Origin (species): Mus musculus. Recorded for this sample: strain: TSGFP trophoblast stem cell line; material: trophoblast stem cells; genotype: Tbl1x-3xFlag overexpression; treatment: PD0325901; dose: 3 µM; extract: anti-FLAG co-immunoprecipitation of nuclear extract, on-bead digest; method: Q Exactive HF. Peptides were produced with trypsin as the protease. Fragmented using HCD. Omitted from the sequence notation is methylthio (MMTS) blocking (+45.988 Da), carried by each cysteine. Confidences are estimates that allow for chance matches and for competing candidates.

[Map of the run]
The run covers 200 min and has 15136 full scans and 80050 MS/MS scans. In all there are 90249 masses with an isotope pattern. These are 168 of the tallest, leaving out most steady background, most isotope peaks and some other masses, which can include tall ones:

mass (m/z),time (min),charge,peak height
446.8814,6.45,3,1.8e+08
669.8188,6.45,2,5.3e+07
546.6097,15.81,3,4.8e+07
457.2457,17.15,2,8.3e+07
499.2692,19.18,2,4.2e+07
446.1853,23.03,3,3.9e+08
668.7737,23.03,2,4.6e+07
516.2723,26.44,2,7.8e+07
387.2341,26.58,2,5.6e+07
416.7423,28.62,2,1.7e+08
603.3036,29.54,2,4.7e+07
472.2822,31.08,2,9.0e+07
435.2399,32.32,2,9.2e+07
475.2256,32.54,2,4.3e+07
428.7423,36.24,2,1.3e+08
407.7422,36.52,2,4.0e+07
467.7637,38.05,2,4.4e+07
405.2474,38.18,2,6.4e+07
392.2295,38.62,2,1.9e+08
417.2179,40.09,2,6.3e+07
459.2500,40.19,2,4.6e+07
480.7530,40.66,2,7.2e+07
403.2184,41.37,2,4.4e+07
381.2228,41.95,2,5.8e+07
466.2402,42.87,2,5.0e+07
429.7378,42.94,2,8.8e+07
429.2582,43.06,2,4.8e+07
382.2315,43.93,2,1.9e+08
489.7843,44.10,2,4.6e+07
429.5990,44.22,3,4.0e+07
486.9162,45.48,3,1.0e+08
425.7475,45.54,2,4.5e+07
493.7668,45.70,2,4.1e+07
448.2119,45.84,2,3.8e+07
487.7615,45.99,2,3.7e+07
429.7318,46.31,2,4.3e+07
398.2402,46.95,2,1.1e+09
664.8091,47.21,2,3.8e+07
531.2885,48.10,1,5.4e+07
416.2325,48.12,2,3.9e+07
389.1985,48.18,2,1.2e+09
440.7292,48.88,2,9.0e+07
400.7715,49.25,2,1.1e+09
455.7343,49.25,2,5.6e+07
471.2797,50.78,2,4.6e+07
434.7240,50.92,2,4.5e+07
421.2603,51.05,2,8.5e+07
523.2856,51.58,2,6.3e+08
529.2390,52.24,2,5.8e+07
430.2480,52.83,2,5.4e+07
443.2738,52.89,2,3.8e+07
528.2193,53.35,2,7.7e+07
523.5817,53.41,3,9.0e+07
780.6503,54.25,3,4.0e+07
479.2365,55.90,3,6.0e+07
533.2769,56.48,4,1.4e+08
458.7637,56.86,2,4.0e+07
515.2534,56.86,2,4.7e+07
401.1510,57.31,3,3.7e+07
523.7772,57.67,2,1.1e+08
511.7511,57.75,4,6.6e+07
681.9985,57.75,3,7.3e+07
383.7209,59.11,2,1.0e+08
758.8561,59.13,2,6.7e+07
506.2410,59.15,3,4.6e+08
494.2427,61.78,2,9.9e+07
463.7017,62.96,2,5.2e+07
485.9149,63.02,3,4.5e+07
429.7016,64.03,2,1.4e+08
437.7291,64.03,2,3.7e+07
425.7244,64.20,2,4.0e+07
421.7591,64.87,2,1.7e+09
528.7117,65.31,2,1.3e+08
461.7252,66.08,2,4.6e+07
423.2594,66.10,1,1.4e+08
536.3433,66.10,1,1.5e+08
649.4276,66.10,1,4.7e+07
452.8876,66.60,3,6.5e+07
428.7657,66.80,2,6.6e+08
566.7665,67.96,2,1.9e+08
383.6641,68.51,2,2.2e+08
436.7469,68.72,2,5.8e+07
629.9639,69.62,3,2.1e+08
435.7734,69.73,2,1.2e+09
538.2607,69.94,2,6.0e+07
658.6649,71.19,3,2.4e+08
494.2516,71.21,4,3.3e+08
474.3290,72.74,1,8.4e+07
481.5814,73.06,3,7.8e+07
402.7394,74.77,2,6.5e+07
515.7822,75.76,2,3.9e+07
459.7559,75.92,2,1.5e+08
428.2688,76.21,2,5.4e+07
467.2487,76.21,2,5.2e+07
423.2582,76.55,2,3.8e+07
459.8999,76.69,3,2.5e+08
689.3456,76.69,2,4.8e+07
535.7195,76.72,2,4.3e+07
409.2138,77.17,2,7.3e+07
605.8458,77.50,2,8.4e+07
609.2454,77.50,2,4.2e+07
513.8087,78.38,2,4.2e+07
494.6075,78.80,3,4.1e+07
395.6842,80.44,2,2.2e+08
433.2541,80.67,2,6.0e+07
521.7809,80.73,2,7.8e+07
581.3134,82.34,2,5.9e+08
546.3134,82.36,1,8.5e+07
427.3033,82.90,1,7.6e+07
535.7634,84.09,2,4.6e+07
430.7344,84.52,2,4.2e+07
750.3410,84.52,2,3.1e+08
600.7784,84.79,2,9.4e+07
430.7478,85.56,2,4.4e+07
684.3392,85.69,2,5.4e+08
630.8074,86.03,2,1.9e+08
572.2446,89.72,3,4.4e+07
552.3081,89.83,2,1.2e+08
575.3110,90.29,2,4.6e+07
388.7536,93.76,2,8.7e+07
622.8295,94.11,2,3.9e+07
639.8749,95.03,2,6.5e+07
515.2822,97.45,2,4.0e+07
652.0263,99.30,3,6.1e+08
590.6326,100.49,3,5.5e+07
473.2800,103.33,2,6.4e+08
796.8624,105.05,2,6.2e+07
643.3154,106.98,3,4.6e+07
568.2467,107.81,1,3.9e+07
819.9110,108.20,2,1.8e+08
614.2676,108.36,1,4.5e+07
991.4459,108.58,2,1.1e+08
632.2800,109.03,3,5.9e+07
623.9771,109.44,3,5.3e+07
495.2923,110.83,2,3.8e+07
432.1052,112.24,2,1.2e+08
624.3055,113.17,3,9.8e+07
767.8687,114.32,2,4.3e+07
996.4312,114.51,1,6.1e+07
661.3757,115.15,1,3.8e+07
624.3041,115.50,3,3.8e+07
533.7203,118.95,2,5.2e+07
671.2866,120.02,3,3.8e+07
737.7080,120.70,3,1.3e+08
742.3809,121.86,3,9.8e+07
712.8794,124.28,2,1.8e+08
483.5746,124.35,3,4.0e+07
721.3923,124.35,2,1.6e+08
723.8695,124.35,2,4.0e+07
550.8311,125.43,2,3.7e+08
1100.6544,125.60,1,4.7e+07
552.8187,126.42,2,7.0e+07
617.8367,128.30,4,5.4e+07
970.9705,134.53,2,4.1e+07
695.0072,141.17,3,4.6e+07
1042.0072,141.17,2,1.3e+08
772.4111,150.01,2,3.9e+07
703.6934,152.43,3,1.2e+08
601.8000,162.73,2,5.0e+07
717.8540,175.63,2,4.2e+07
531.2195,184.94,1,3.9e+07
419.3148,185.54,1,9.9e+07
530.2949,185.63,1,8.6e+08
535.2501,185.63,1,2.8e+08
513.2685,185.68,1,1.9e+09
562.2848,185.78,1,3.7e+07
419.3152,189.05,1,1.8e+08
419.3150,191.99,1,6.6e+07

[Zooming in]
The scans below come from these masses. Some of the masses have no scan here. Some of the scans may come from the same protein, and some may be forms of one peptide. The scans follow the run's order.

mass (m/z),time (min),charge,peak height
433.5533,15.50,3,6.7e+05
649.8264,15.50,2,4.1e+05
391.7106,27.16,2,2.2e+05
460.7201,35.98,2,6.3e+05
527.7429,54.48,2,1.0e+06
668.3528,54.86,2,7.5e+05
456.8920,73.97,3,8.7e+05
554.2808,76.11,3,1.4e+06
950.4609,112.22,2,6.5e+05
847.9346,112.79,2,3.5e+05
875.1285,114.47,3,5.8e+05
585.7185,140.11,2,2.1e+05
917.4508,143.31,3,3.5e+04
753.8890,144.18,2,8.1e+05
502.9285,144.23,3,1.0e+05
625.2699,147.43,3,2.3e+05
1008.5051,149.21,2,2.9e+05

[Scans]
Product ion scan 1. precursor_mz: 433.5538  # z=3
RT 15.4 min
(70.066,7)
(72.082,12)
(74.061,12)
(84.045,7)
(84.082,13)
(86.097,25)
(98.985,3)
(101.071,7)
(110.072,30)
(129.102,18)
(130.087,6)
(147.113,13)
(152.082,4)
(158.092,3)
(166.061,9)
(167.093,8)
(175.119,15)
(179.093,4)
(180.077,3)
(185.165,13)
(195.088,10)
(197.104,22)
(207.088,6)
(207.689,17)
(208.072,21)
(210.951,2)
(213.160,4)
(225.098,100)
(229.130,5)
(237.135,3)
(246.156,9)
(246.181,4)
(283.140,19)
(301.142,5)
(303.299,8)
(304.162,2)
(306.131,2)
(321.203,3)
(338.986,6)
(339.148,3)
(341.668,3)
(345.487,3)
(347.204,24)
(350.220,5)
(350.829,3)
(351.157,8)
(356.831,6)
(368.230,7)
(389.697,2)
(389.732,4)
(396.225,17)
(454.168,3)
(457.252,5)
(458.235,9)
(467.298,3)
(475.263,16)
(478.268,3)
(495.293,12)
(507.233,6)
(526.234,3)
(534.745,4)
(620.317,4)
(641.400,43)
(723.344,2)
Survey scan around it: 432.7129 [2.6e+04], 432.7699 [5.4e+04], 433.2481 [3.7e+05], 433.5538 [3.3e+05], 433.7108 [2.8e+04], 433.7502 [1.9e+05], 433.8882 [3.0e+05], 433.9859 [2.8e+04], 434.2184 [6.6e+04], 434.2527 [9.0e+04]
Call: LVHSNDGTQTAR
Estimated confidence: 0.99
Protein: Smoothelin (Smtn, Q921U8)
Fragment annotation: 72.082 -> immonium V, 74.061 -> immonium T, 84.045 -> immonium Q-NH3, 86.097 -> immonium L/I, 101.071 -> immonium Q, 110.072 -> immonium H, 158.092 -> y1-NH3, 175.119 -> y1, 185.165 -> a2, 213.160 -> b2, 229.130 -> y2-NH3, 246.156 -> y2, 347.204 -> y3, 350.220 -> b3, 454.168 -> internal HSND, 457.252 -> y4-H2O, 458.235 -> y4-NH3, 475.263 -> y4, 534.745 -> y10-H2O++, 723.344 -> b7

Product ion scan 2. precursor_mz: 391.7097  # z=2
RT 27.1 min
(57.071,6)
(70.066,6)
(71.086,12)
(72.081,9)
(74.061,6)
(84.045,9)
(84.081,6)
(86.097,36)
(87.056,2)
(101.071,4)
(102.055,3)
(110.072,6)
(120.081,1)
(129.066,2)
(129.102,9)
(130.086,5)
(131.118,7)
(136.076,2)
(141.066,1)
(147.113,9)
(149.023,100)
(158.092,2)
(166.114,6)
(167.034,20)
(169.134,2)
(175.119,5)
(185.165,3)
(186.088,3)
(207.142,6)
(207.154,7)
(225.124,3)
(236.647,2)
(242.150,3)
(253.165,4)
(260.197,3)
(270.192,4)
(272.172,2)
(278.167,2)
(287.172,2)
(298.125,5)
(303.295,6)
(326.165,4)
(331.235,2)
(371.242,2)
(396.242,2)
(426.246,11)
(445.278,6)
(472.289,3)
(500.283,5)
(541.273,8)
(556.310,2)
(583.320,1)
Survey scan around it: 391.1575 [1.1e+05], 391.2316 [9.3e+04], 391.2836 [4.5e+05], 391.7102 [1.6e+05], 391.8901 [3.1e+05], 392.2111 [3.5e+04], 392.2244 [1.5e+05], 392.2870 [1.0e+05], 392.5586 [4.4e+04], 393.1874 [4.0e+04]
Call: LQDGPPR
Estimated confidence: 0.95
Protein: Smoothelin (Smtn, Q921U8)
Fragment annotation: 70.066 -> immonium P, 84.045 -> immonium Q-NH3, 86.097 -> immonium L/I, 101.071 -> immonium Q, 158.092 -> y1-NH3, 175.119 -> y1, 225.124 -> b2-NH3, 242.150 -> b2, 272.172 -> y2, 326.165 -> y6-H2O++, 426.246 -> y4, 541.273 -> y5

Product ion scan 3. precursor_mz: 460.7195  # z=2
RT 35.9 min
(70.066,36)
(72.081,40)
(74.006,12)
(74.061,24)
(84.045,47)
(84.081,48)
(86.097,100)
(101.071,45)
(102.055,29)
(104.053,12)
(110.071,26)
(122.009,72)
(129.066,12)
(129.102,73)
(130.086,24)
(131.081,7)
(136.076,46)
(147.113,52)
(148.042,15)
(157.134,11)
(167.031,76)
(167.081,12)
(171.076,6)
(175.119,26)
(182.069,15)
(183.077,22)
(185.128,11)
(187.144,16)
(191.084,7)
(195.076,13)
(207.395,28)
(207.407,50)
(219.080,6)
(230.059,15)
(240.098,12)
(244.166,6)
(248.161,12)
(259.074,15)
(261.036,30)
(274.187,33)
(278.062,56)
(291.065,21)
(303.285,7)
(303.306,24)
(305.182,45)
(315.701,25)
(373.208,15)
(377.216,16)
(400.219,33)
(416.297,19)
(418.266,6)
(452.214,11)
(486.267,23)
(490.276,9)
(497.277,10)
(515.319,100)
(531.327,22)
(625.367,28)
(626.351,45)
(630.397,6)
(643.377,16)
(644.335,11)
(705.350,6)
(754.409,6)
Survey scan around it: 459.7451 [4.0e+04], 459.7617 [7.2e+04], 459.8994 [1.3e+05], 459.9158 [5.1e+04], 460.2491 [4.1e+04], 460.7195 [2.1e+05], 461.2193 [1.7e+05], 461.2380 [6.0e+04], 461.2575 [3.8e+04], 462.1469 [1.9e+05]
Call: CQQPIGTK
Estimated confidence: 0.99
Protein: Four and a half LIM domains protein 2 (Fhl2, O70433)
Fragment annotation: 70.066 -> immonium P, 74.061 -> immonium T, 84.045 -> immonium Q-NH3, 84.081 -> immonium K-NH3, 86.097 -> immonium L/I, 101.071 -> immonium Q, 122.009 -> a1, 129.102 -> y1-H2O, 130.086 -> y1-NH3, 147.113 -> y1, 248.161 -> y2, 261.036 -> b2-NH3, 278.062 -> b2, 305.182 -> y3, 377.216 -> y7-H2O++, 418.266 -> y4, 515.319 -> y5, 625.367 -> y6-H2O, 626.351 -> y6-NH3, 643.377 -> y6, 754.409 -> y7-NH3

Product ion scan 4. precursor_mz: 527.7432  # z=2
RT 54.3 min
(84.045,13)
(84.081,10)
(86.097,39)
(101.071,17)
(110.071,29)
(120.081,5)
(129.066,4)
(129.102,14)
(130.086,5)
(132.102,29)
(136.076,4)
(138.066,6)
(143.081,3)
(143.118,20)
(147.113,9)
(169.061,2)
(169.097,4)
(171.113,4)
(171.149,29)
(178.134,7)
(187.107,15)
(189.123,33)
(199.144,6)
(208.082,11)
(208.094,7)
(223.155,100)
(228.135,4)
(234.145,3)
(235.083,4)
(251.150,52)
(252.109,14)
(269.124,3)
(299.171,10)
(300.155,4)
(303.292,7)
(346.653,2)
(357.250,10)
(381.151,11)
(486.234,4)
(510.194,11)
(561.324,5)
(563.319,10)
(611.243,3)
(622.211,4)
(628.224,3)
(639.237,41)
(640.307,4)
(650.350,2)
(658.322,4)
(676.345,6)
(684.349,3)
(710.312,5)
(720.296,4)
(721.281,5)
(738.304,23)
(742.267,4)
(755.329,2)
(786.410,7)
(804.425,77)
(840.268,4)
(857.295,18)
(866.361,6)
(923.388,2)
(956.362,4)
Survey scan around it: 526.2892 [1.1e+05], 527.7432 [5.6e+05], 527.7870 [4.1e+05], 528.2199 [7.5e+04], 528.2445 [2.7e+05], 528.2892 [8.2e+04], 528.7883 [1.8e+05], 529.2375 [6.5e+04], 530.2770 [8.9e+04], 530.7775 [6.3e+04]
Call: NHEEEVQGL
Estimated confidence: 0.99
Protein: Keratin, type I cytoskeletal 18 (Krt18, P05784) (or a close relative)
Fragment annotation: 84.045 -> immonium E-H2O, 86.097 -> immonium L/I, 101.071 -> immonium Q, 110.071 -> immonium H, 132.102 -> y1, 171.113 -> y2-H2O, 189.123 -> y2, 235.083 -> b2-NH3, 252.109 -> b2, 299.171 -> y3-H2O, 300.155 -> y3-NH3, 381.151 -> b3, 510.194 -> b4, 611.243 -> a5, 622.211 -> b5-NH3, 639.237 -> b5, 710.312 -> a6, 720.296 -> b6-H2O, 721.281 -> b6-NH3, 738.304 -> b6, 866.361 -> b7, 923.388 -> b8

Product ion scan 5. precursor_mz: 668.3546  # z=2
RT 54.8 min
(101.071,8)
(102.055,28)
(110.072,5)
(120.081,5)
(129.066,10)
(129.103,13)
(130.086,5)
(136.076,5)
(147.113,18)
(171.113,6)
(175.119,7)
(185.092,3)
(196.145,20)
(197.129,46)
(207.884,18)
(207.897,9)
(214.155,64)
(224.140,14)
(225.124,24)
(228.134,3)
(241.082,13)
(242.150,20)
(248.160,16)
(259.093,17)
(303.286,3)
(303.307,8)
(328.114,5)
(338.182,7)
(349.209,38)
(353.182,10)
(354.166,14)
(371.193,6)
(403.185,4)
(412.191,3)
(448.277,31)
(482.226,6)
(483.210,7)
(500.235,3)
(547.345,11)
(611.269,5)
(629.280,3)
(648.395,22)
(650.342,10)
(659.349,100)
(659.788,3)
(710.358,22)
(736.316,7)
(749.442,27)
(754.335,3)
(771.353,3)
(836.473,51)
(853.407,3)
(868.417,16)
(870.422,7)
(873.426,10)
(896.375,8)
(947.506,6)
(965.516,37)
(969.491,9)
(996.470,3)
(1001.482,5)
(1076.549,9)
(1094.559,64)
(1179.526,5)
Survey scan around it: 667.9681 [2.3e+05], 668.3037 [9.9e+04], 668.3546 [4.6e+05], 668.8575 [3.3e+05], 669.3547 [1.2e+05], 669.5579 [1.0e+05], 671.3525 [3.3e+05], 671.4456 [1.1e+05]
Call: QIEESTTVVTTK
Estimated confidence: 0.99
Protein: Keratin, type I cytoskeletal 18 (Krt18, P05784) (or a close relative)
Fragment annotation: 101.071 -> a1, 102.055 -> immonium E, 129.103 -> y1-H2O, 130.086 -> y1-NH3, 147.113 -> y1, 214.155 -> a2, 224.140 -> b2-H2O, 225.124 -> b2-NH3, 241.082 -> internal EE-H2O, 242.150 -> b2, 248.160 -> y2, 259.093 -> internal EE, 349.209 -> y3, 353.182 -> b3-H2O, 354.166 -> b3-NH3, 371.193 -> b3, 448.277 -> y4, 482.226 -> b4-H2O, 483.210 -> b4-NH3, 500.235 -> b4, 547.345 -> y5, 648.395 -> y6, 659.349 -> precursor-H2O++, 749.442 -> y7, 771.353 -> b7-H2O, 836.473 -> y8, 870.422 -> b8-H2O, 947.506 -> y9-H2O, 965.516 -> y9, 969.491 -> b9-H2O, 1076.549 -> y10-H2O, 1094.559 -> y10

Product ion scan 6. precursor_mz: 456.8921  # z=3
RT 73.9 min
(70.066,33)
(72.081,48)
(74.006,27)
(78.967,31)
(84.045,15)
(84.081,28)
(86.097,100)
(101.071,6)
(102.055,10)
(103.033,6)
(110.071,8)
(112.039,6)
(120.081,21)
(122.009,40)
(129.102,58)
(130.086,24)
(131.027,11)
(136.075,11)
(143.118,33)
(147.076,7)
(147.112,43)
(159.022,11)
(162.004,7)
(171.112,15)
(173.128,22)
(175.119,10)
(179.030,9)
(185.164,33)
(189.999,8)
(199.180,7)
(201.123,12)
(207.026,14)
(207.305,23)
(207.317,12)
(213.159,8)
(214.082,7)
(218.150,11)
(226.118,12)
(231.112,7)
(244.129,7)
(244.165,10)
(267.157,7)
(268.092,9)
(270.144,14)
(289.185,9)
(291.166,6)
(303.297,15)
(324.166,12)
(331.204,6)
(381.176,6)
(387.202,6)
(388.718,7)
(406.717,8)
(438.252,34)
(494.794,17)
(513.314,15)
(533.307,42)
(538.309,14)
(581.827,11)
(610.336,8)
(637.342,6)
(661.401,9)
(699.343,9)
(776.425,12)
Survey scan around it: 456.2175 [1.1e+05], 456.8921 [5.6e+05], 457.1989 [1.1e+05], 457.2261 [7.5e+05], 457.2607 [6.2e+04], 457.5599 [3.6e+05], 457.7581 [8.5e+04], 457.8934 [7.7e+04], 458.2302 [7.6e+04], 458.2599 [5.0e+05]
Call: CGSSLVDKPFAAK
Estimated confidence: 0.99
Protein: Four and a half LIM domains protein 2 (Fhl2, O70433)
Fragment annotation: 70.066 -> immonium P, 72.081 -> immonium V, 84.081 -> immonium K-NH3, 86.097 -> immonium L/I, 120.081 -> immonium F, 122.009 -> a1, 129.102 -> y1-H2O, 130.086 -> y1-NH3, 147.112 -> y1, 179.030 -> a2, 185.164 -> internal LV-CO, 201.123 -> y2-NH3, 207.026 -> b2, 213.159 -> internal LV, 218.150 -> y2, 244.129 -> internal DK, 267.157 -> y5++, 289.185 -> y3, 331.204 -> y6++, 387.202 -> internal PFAA, 388.718 -> y7++, 438.252 -> y8++, 494.794 -> y9++, 533.307 -> y5, 538.309 -> y10++, 581.827 -> y11++, 610.336 -> y12++, 661.401 -> y6, 776.425 -> y7

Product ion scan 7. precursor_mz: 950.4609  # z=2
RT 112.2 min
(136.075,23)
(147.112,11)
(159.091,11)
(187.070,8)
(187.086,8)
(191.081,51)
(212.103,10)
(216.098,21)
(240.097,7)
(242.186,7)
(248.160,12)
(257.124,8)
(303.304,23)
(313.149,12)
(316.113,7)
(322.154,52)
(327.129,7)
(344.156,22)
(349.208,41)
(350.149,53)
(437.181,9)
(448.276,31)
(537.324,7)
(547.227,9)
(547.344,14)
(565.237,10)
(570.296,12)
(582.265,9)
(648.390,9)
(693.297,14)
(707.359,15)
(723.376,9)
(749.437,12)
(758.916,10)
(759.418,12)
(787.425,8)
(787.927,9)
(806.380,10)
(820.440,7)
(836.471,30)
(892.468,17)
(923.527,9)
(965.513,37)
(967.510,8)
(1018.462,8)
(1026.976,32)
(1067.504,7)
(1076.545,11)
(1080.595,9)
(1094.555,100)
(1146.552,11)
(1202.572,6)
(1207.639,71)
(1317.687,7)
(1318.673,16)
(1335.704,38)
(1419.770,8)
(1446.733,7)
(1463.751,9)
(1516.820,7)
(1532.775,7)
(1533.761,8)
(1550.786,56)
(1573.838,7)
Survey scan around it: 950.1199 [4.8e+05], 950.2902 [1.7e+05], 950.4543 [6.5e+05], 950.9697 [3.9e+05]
Against scan 5, the neutral mass is about 564.21 Da heavier. The peaks in common include that scan's y3, y4, y5, y6, y7, y8, y9 and y10. Shifted by that mass: that scan's b2 to 806.380 (b6 here).
Call: YWSQQIEESTTVVTTK
Estimated confidence: 0.90
Protein: Keratin, type I cytoskeletal 18 (Krt18, P05784) (or a close relative)
Fragment annotation: 136.075 -> immonium Y, 147.112 -> y1, 159.091 -> immonium W, 216.098 -> internal SQ, 248.160 -> y2, 257.124 -> internal QQ, 322.154 -> a2, 344.156 -> internal SQQ, 349.208 -> y3, 350.149 -> b2, 437.181 -> b3, 448.276 -> y4, 547.227 -> b4-H2O, 547.344 -> y5, 565.237 -> b4, 648.390 -> y6, 693.297 -> b5, 723.376 -> y13-H2O++, 749.437 -> y7, 806.380 -> b6, 836.471 -> y8, 965.513 -> y9, 1076.545 -> y10-H2O, 1094.555 -> y10, 1207.639 -> y11, 1317.687 -> y12-H2O, 1318.673 -> y12-NH3, 1335.704 -> y12, 1446.733 -> y13-NH3, 1463.751 -> y13, 1532.775 -> y14-H2O, 1533.761 -> y14-NH3, 1550.786 -> y14

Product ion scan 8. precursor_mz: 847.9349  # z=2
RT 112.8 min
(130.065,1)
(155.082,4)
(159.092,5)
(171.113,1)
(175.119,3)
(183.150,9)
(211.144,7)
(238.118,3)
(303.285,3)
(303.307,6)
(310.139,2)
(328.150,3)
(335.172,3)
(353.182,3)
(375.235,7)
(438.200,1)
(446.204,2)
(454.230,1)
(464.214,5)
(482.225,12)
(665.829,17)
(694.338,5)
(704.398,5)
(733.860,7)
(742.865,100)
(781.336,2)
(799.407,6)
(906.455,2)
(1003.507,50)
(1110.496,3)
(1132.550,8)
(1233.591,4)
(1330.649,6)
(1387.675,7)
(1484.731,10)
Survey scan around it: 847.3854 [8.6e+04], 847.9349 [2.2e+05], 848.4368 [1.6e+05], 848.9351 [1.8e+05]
Call: PLPGPTEPSDTLDSIR
Estimated confidence: 0.99
Protein: Smoothelin (Smtn, Q921U8)
Fragment annotation: 155.082 -> internal PG, 175.119 -> y1, 183.150 -> a2, 211.144 -> b2, 310.139 -> internal PTE-H2O, 328.150 -> internal PTE, 353.182 -> internal PGPT, 375.235 -> y3, 482.225 -> internal PGPTE, 665.829 -> y12++, 694.338 -> y13++, 704.398 -> y6, 733.860 -> y14-H2O++, 742.865 -> y14++, 799.407 -> y15++, 906.455 -> y8, 1003.507 -> y9, 1132.550 -> y10, 1233.591 -> y11, 1330.649 -> y12, 1387.675 -> y13, 1484.731 -> y14

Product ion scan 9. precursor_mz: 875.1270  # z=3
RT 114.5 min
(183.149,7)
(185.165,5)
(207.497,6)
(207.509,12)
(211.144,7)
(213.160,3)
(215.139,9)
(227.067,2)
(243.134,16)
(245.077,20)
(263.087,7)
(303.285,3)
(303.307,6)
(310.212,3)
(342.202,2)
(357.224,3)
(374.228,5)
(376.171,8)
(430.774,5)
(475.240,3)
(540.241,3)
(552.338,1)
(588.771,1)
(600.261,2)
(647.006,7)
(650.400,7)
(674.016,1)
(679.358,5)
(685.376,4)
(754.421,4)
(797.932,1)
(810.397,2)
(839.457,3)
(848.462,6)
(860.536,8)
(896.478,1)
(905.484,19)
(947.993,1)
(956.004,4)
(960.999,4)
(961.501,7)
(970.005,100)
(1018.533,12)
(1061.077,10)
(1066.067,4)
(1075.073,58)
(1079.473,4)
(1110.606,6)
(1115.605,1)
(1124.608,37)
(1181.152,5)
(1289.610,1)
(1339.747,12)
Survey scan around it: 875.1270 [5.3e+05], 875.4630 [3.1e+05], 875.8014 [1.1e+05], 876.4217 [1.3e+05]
Call: TVRPPVPLPASSHPASTNEPIVLED
Estimated confidence: 0.99
Protein: Metastasis-associated protein MTA2 (Mta2, Q9R190)
Fragment annotation: 183.149 -> internal PL-CO, 185.165 -> internal IV-CO, 211.144 -> internal PL, 213.160 -> internal IV, 215.139 -> internal LE-CO, 243.134 -> internal LE, 245.077 -> y2-H2O, 263.087 -> y2, 310.212 -> internal VPL, 342.202 -> internal VLE, 357.224 -> b3, 374.228 -> b7++, 376.171 -> y3, 430.774 -> b8++, 475.240 -> y4, 552.338 -> internal PIVLE, 600.261 -> internal PASTNE, 650.400 -> b6, 685.376 -> y6, 754.421 -> b15++, 797.932 -> b16++, 839.457 -> b17-H2O++, 848.462 -> b17++, 860.536 -> b8, 896.478 -> b18-H2O++, 905.484 -> b18++, 960.999 -> b19-H2O++, 961.501 -> b19-NH3++, 970.005 -> b19++, 1018.533 -> b20++, 1066.067 -> b21-H2O++, 1075.073 -> b21++, 1115.605 -> b22-H2O++, 1124.608 -> b22++, 1181.152 -> b23++, 1339.747 -> b13

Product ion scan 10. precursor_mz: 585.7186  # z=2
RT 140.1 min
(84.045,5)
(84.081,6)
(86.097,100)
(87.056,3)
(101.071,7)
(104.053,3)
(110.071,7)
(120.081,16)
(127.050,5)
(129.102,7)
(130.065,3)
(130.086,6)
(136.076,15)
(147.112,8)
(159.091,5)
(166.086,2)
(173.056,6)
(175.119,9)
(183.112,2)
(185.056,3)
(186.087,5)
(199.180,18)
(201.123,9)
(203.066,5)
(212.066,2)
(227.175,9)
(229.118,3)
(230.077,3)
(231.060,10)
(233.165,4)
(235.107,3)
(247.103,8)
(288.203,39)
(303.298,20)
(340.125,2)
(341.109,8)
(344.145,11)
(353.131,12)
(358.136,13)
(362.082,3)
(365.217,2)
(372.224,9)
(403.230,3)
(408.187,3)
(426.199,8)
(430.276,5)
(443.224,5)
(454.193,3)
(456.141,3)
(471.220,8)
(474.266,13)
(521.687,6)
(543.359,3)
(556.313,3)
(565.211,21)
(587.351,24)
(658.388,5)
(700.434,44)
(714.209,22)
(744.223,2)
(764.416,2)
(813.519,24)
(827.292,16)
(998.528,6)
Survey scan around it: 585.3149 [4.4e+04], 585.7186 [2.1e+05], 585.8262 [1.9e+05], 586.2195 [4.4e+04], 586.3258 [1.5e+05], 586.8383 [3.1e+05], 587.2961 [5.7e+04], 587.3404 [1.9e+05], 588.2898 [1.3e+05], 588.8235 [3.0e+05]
Call: DDILCPDCGK
Estimated confidence: 0.99
Protein: Four and a half LIM domains protein 2 (Fhl2, O70433)
Fragment annotation: 84.081 -> immonium K-NH3, 86.097 -> immonium L/I, 129.102 -> y1-H2O, 130.086 -> y1-NH3, 147.112 -> y1, 203.066 -> a2, 231.060 -> b2, 344.145 -> b3, 353.131 -> y3, 362.082 -> internal CPD, 565.211 -> y5, 714.209 -> y6, 827.292 -> y7

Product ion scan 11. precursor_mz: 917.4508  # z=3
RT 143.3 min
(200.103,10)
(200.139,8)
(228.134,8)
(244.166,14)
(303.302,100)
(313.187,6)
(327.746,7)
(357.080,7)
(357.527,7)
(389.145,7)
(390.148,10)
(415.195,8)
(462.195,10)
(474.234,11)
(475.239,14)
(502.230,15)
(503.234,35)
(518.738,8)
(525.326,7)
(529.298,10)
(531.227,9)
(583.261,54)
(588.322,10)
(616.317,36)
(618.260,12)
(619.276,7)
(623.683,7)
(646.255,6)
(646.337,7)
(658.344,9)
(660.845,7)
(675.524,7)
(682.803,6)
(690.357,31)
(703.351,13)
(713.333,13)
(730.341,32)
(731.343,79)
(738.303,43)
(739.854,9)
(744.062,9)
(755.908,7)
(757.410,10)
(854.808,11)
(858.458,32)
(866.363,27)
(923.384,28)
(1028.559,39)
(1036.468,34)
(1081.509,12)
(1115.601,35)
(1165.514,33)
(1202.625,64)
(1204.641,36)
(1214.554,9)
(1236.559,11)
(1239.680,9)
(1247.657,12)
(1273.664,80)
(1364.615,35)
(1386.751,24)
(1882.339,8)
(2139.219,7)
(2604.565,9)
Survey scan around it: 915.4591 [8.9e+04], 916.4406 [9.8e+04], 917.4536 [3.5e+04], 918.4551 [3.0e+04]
Compared with scan 4, this peptide measures about 1695.86 Da heavier. The peaks in common include scan 4's b6, b7 and b8.
Call: NHEEEVQGLEAQIASSGLTVEVDAPK
Estimated confidence: 0.99
Protein: Keratin, type I cytoskeletal 18 (Krt18, P05784) (or a close relative)
Fragment annotation: 200.103 -> internal AQ, 200.139 -> internal VQ-CO, 228.134 -> internal VQ, 244.166 -> y2, 313.187 -> internal AQI, 462.195 -> b8++, 518.738 -> b9++, 529.298 -> y5, 583.261 -> b10++, 658.344 -> y6, 682.803 -> b12++, 730.341 -> b13-H2O++, 738.303 -> b6, 757.410 -> y7, 858.458 -> y8, 866.363 -> b7, 923.384 -> b8, 1028.559 -> y10, 1036.468 -> b9, 1115.601 -> y11, 1165.514 -> b10, 1202.625 -> y12, 1236.559 -> b11, 1273.664 -> y13, 1364.615 -> b12, 1386.751 -> y14

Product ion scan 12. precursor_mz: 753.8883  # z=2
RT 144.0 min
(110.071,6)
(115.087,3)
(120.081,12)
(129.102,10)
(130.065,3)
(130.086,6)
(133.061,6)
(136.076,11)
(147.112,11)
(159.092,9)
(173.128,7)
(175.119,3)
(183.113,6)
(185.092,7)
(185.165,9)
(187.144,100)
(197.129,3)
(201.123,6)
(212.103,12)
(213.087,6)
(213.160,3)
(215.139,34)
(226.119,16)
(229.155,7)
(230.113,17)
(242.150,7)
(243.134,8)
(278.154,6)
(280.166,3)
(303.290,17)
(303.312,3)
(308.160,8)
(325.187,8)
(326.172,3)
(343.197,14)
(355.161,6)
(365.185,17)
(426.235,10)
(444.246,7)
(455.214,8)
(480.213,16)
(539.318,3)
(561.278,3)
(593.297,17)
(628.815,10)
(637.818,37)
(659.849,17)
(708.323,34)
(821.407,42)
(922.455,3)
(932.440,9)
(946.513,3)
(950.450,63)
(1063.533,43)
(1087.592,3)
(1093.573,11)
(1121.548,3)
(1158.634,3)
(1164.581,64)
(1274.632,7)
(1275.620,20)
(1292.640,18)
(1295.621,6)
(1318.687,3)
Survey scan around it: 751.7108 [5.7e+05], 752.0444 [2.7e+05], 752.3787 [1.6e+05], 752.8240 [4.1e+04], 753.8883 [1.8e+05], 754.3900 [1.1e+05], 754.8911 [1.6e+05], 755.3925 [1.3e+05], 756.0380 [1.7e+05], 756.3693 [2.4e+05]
Call: TLQTLEIDLDSMK
Estimated confidence: 0.99
Protein: Keratin, type I cytoskeletal 18 (Krt18, P05784) (or a close relative)
Fragment annotation: 129.102 -> y1-H2O, 130.086 -> y1-NH3, 147.112 -> y1, 187.144 -> a2, 197.129 -> b2-H2O, 212.103 -> internal QT-H2O, 215.139 -> b2, 230.113 -> internal QT, 242.150 -> internal LQ, 243.134 -> internal LE, 278.154 -> y2, 325.187 -> b3-H2O, 326.172 -> b3-NH3, 343.197 -> b3, 365.185 -> y3, 426.235 -> b4-H2O, 444.246 -> b4, 480.213 -> y4, 539.318 -> b5-H2O, 593.297 -> y5, 637.818 -> y11-H2O++, 708.323 -> y6, 821.407 -> y7, 932.440 -> y8-H2O, 950.450 -> y8, 1063.533 -> y9, 1164.581 -> y10, 1274.632 -> y11-H2O, 1275.620 -> y11-NH3, 1292.640 -> y11

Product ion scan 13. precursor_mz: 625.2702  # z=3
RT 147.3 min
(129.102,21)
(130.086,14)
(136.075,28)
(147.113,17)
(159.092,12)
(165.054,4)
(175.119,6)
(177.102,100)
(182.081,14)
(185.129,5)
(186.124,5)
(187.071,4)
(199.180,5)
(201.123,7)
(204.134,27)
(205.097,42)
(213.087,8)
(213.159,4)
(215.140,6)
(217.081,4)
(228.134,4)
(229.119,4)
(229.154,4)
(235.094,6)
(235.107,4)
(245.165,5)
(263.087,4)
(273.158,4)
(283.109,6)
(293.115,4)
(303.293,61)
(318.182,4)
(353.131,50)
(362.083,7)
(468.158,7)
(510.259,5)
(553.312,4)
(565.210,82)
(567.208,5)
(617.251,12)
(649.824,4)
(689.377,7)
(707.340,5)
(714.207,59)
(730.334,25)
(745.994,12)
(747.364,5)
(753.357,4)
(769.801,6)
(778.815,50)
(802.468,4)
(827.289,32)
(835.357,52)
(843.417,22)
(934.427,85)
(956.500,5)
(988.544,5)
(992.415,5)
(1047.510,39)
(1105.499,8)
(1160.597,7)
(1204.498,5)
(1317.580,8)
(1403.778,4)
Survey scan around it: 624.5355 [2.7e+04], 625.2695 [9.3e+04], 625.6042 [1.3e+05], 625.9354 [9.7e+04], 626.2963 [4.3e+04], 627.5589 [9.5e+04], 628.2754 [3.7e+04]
Compared with scan 10, this peptide measures about 703.37 Da heavier. Recurring here: scan 10's y1, y3, y5, y6 and y7. Moved by the same mass: scan 10's b2 to 934.427 (b8 here), b3 to 1047.510 (b9 here).
Call: GFLTERDDILCPDCGK
Estimated confidence: 0.99
Protein: Four and a half LIM domains protein 2 (Fhl2, O70433)
Fragment annotation: 129.102 -> y1-H2O, 130.086 -> y1-NH3, 147.113 -> y1, 177.102 -> a2, 186.124 -> y2-H2O, 201.123 -> internal DI-CO, 204.134 -> y2, 205.097 -> b2, 213.087 -> internal PD, 215.140 -> internal LT, 229.119 -> internal DI, 235.094 -> internal LC-CO, 263.087 -> internal LC, 283.109 -> y5++, 318.182 -> b3, 353.131 -> y3, 362.083 -> internal CPD, 468.158 -> y4, 565.210 -> y5, 714.207 -> y6, 769.801 -> y13-H2O++, 778.815 -> y13++, 827.289 -> y7, 835.357 -> y14++, 934.427 -> b8, 1047.510 -> b9, 1160.597 -> b10

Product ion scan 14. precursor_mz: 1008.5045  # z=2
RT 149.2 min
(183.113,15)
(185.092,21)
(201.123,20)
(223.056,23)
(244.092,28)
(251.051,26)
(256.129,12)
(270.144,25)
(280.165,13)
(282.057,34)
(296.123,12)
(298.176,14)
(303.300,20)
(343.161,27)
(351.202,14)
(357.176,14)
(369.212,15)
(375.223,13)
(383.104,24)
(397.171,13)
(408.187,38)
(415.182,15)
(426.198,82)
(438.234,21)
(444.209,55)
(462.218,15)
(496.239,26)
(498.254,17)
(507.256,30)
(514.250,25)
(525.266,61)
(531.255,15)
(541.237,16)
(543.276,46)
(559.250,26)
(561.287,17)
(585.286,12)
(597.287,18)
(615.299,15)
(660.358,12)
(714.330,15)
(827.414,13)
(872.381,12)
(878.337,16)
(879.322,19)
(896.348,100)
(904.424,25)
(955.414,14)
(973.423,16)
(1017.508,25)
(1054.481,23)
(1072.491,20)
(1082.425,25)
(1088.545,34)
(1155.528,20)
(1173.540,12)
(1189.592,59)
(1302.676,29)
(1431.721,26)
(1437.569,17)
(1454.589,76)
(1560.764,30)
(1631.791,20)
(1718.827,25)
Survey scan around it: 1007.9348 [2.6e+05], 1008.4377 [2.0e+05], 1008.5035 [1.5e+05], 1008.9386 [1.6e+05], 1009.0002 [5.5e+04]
Call: SPLSAEELTAIEDEGVLDK
Estimated confidence: 0.99
Protein: Smoothelin (Smtn, Q921U8)
Fragment annotation: 185.092 -> b2, 280.165 -> b3-H2O, 298.176 -> b3, 369.212 -> internal PLSA, 375.223 -> y3, 438.234 -> b5-H2O, 498.254 -> internal PLSAE, 585.286 -> b6, 660.358 -> y6, 714.330 -> b7, 827.414 -> b8, 904.424 -> y8, 1017.508 -> y9, 1088.545 -> y10, 1189.592 -> y11, 1302.676 -> y12, 1431.721 -> y13, 1560.764 -> y14, 1631.791 -> y15, 1718.827 -> y16

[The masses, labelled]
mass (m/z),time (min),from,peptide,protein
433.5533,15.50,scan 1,LVHSNDGTQTAR,Smtn
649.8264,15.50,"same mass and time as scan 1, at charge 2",LVHSNDGTQTAR,Smtn
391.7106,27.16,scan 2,LQDGPPR,Smtn
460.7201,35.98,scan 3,CQQPIGTK,Fhl2
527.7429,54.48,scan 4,NHEEEVQGL,Krt18 (or a close relative)
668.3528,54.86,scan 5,QIEESTTVVTTK,Krt18 (or a close relative)
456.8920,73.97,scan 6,CGSSLVDKPFAAK,Fhl2
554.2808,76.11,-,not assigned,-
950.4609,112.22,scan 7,YWSQQIEESTTVVTTK,Krt18 (or a close relative)
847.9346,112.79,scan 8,PLPGPTEPSDTLDSIR,Smtn
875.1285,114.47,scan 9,TVRPPVPLPASSHPASTNEPIVLED,Mta2
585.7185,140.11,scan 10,DDILCPDCGK,Fhl2
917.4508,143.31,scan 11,NHEEEVQGLEAQIASSGLTVEVDAPK,Krt18 (or a close relative)
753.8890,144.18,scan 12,TLQTLEIDLDSMK,Krt18 (or a close relative)
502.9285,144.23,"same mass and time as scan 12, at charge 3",TLQTLEIDLDSMK,Krt18 (or a close relative)
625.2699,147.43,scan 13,GFLTERDDILCPDCGK,Fhl2
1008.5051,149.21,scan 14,SPLSAEELTAIEDEGVLDK,Smtn

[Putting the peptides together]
- Scans 1, 2, 8 and 14: 4 peptides of Smoothelin (Smtn, Q921U8). These scans cover residues 265-280, 346-352, 574-592 and 670-681 of its 923 residues.
- Scans 3, 6, 10 and 13: 4 peptides of Four and a half LIM domains protein 2 (Fhl2, O70433). These scans cover residues 71-83, 132-139 and 262-277 of its 279 residues.
- Scans 4, 5, 7, 11 and 12: 5 peptides of Keratin, type I cytoskeletal 18 (Krt18, P05784). These scans cover residues 209-234, 263-278 and 295-307 of its 423 residues.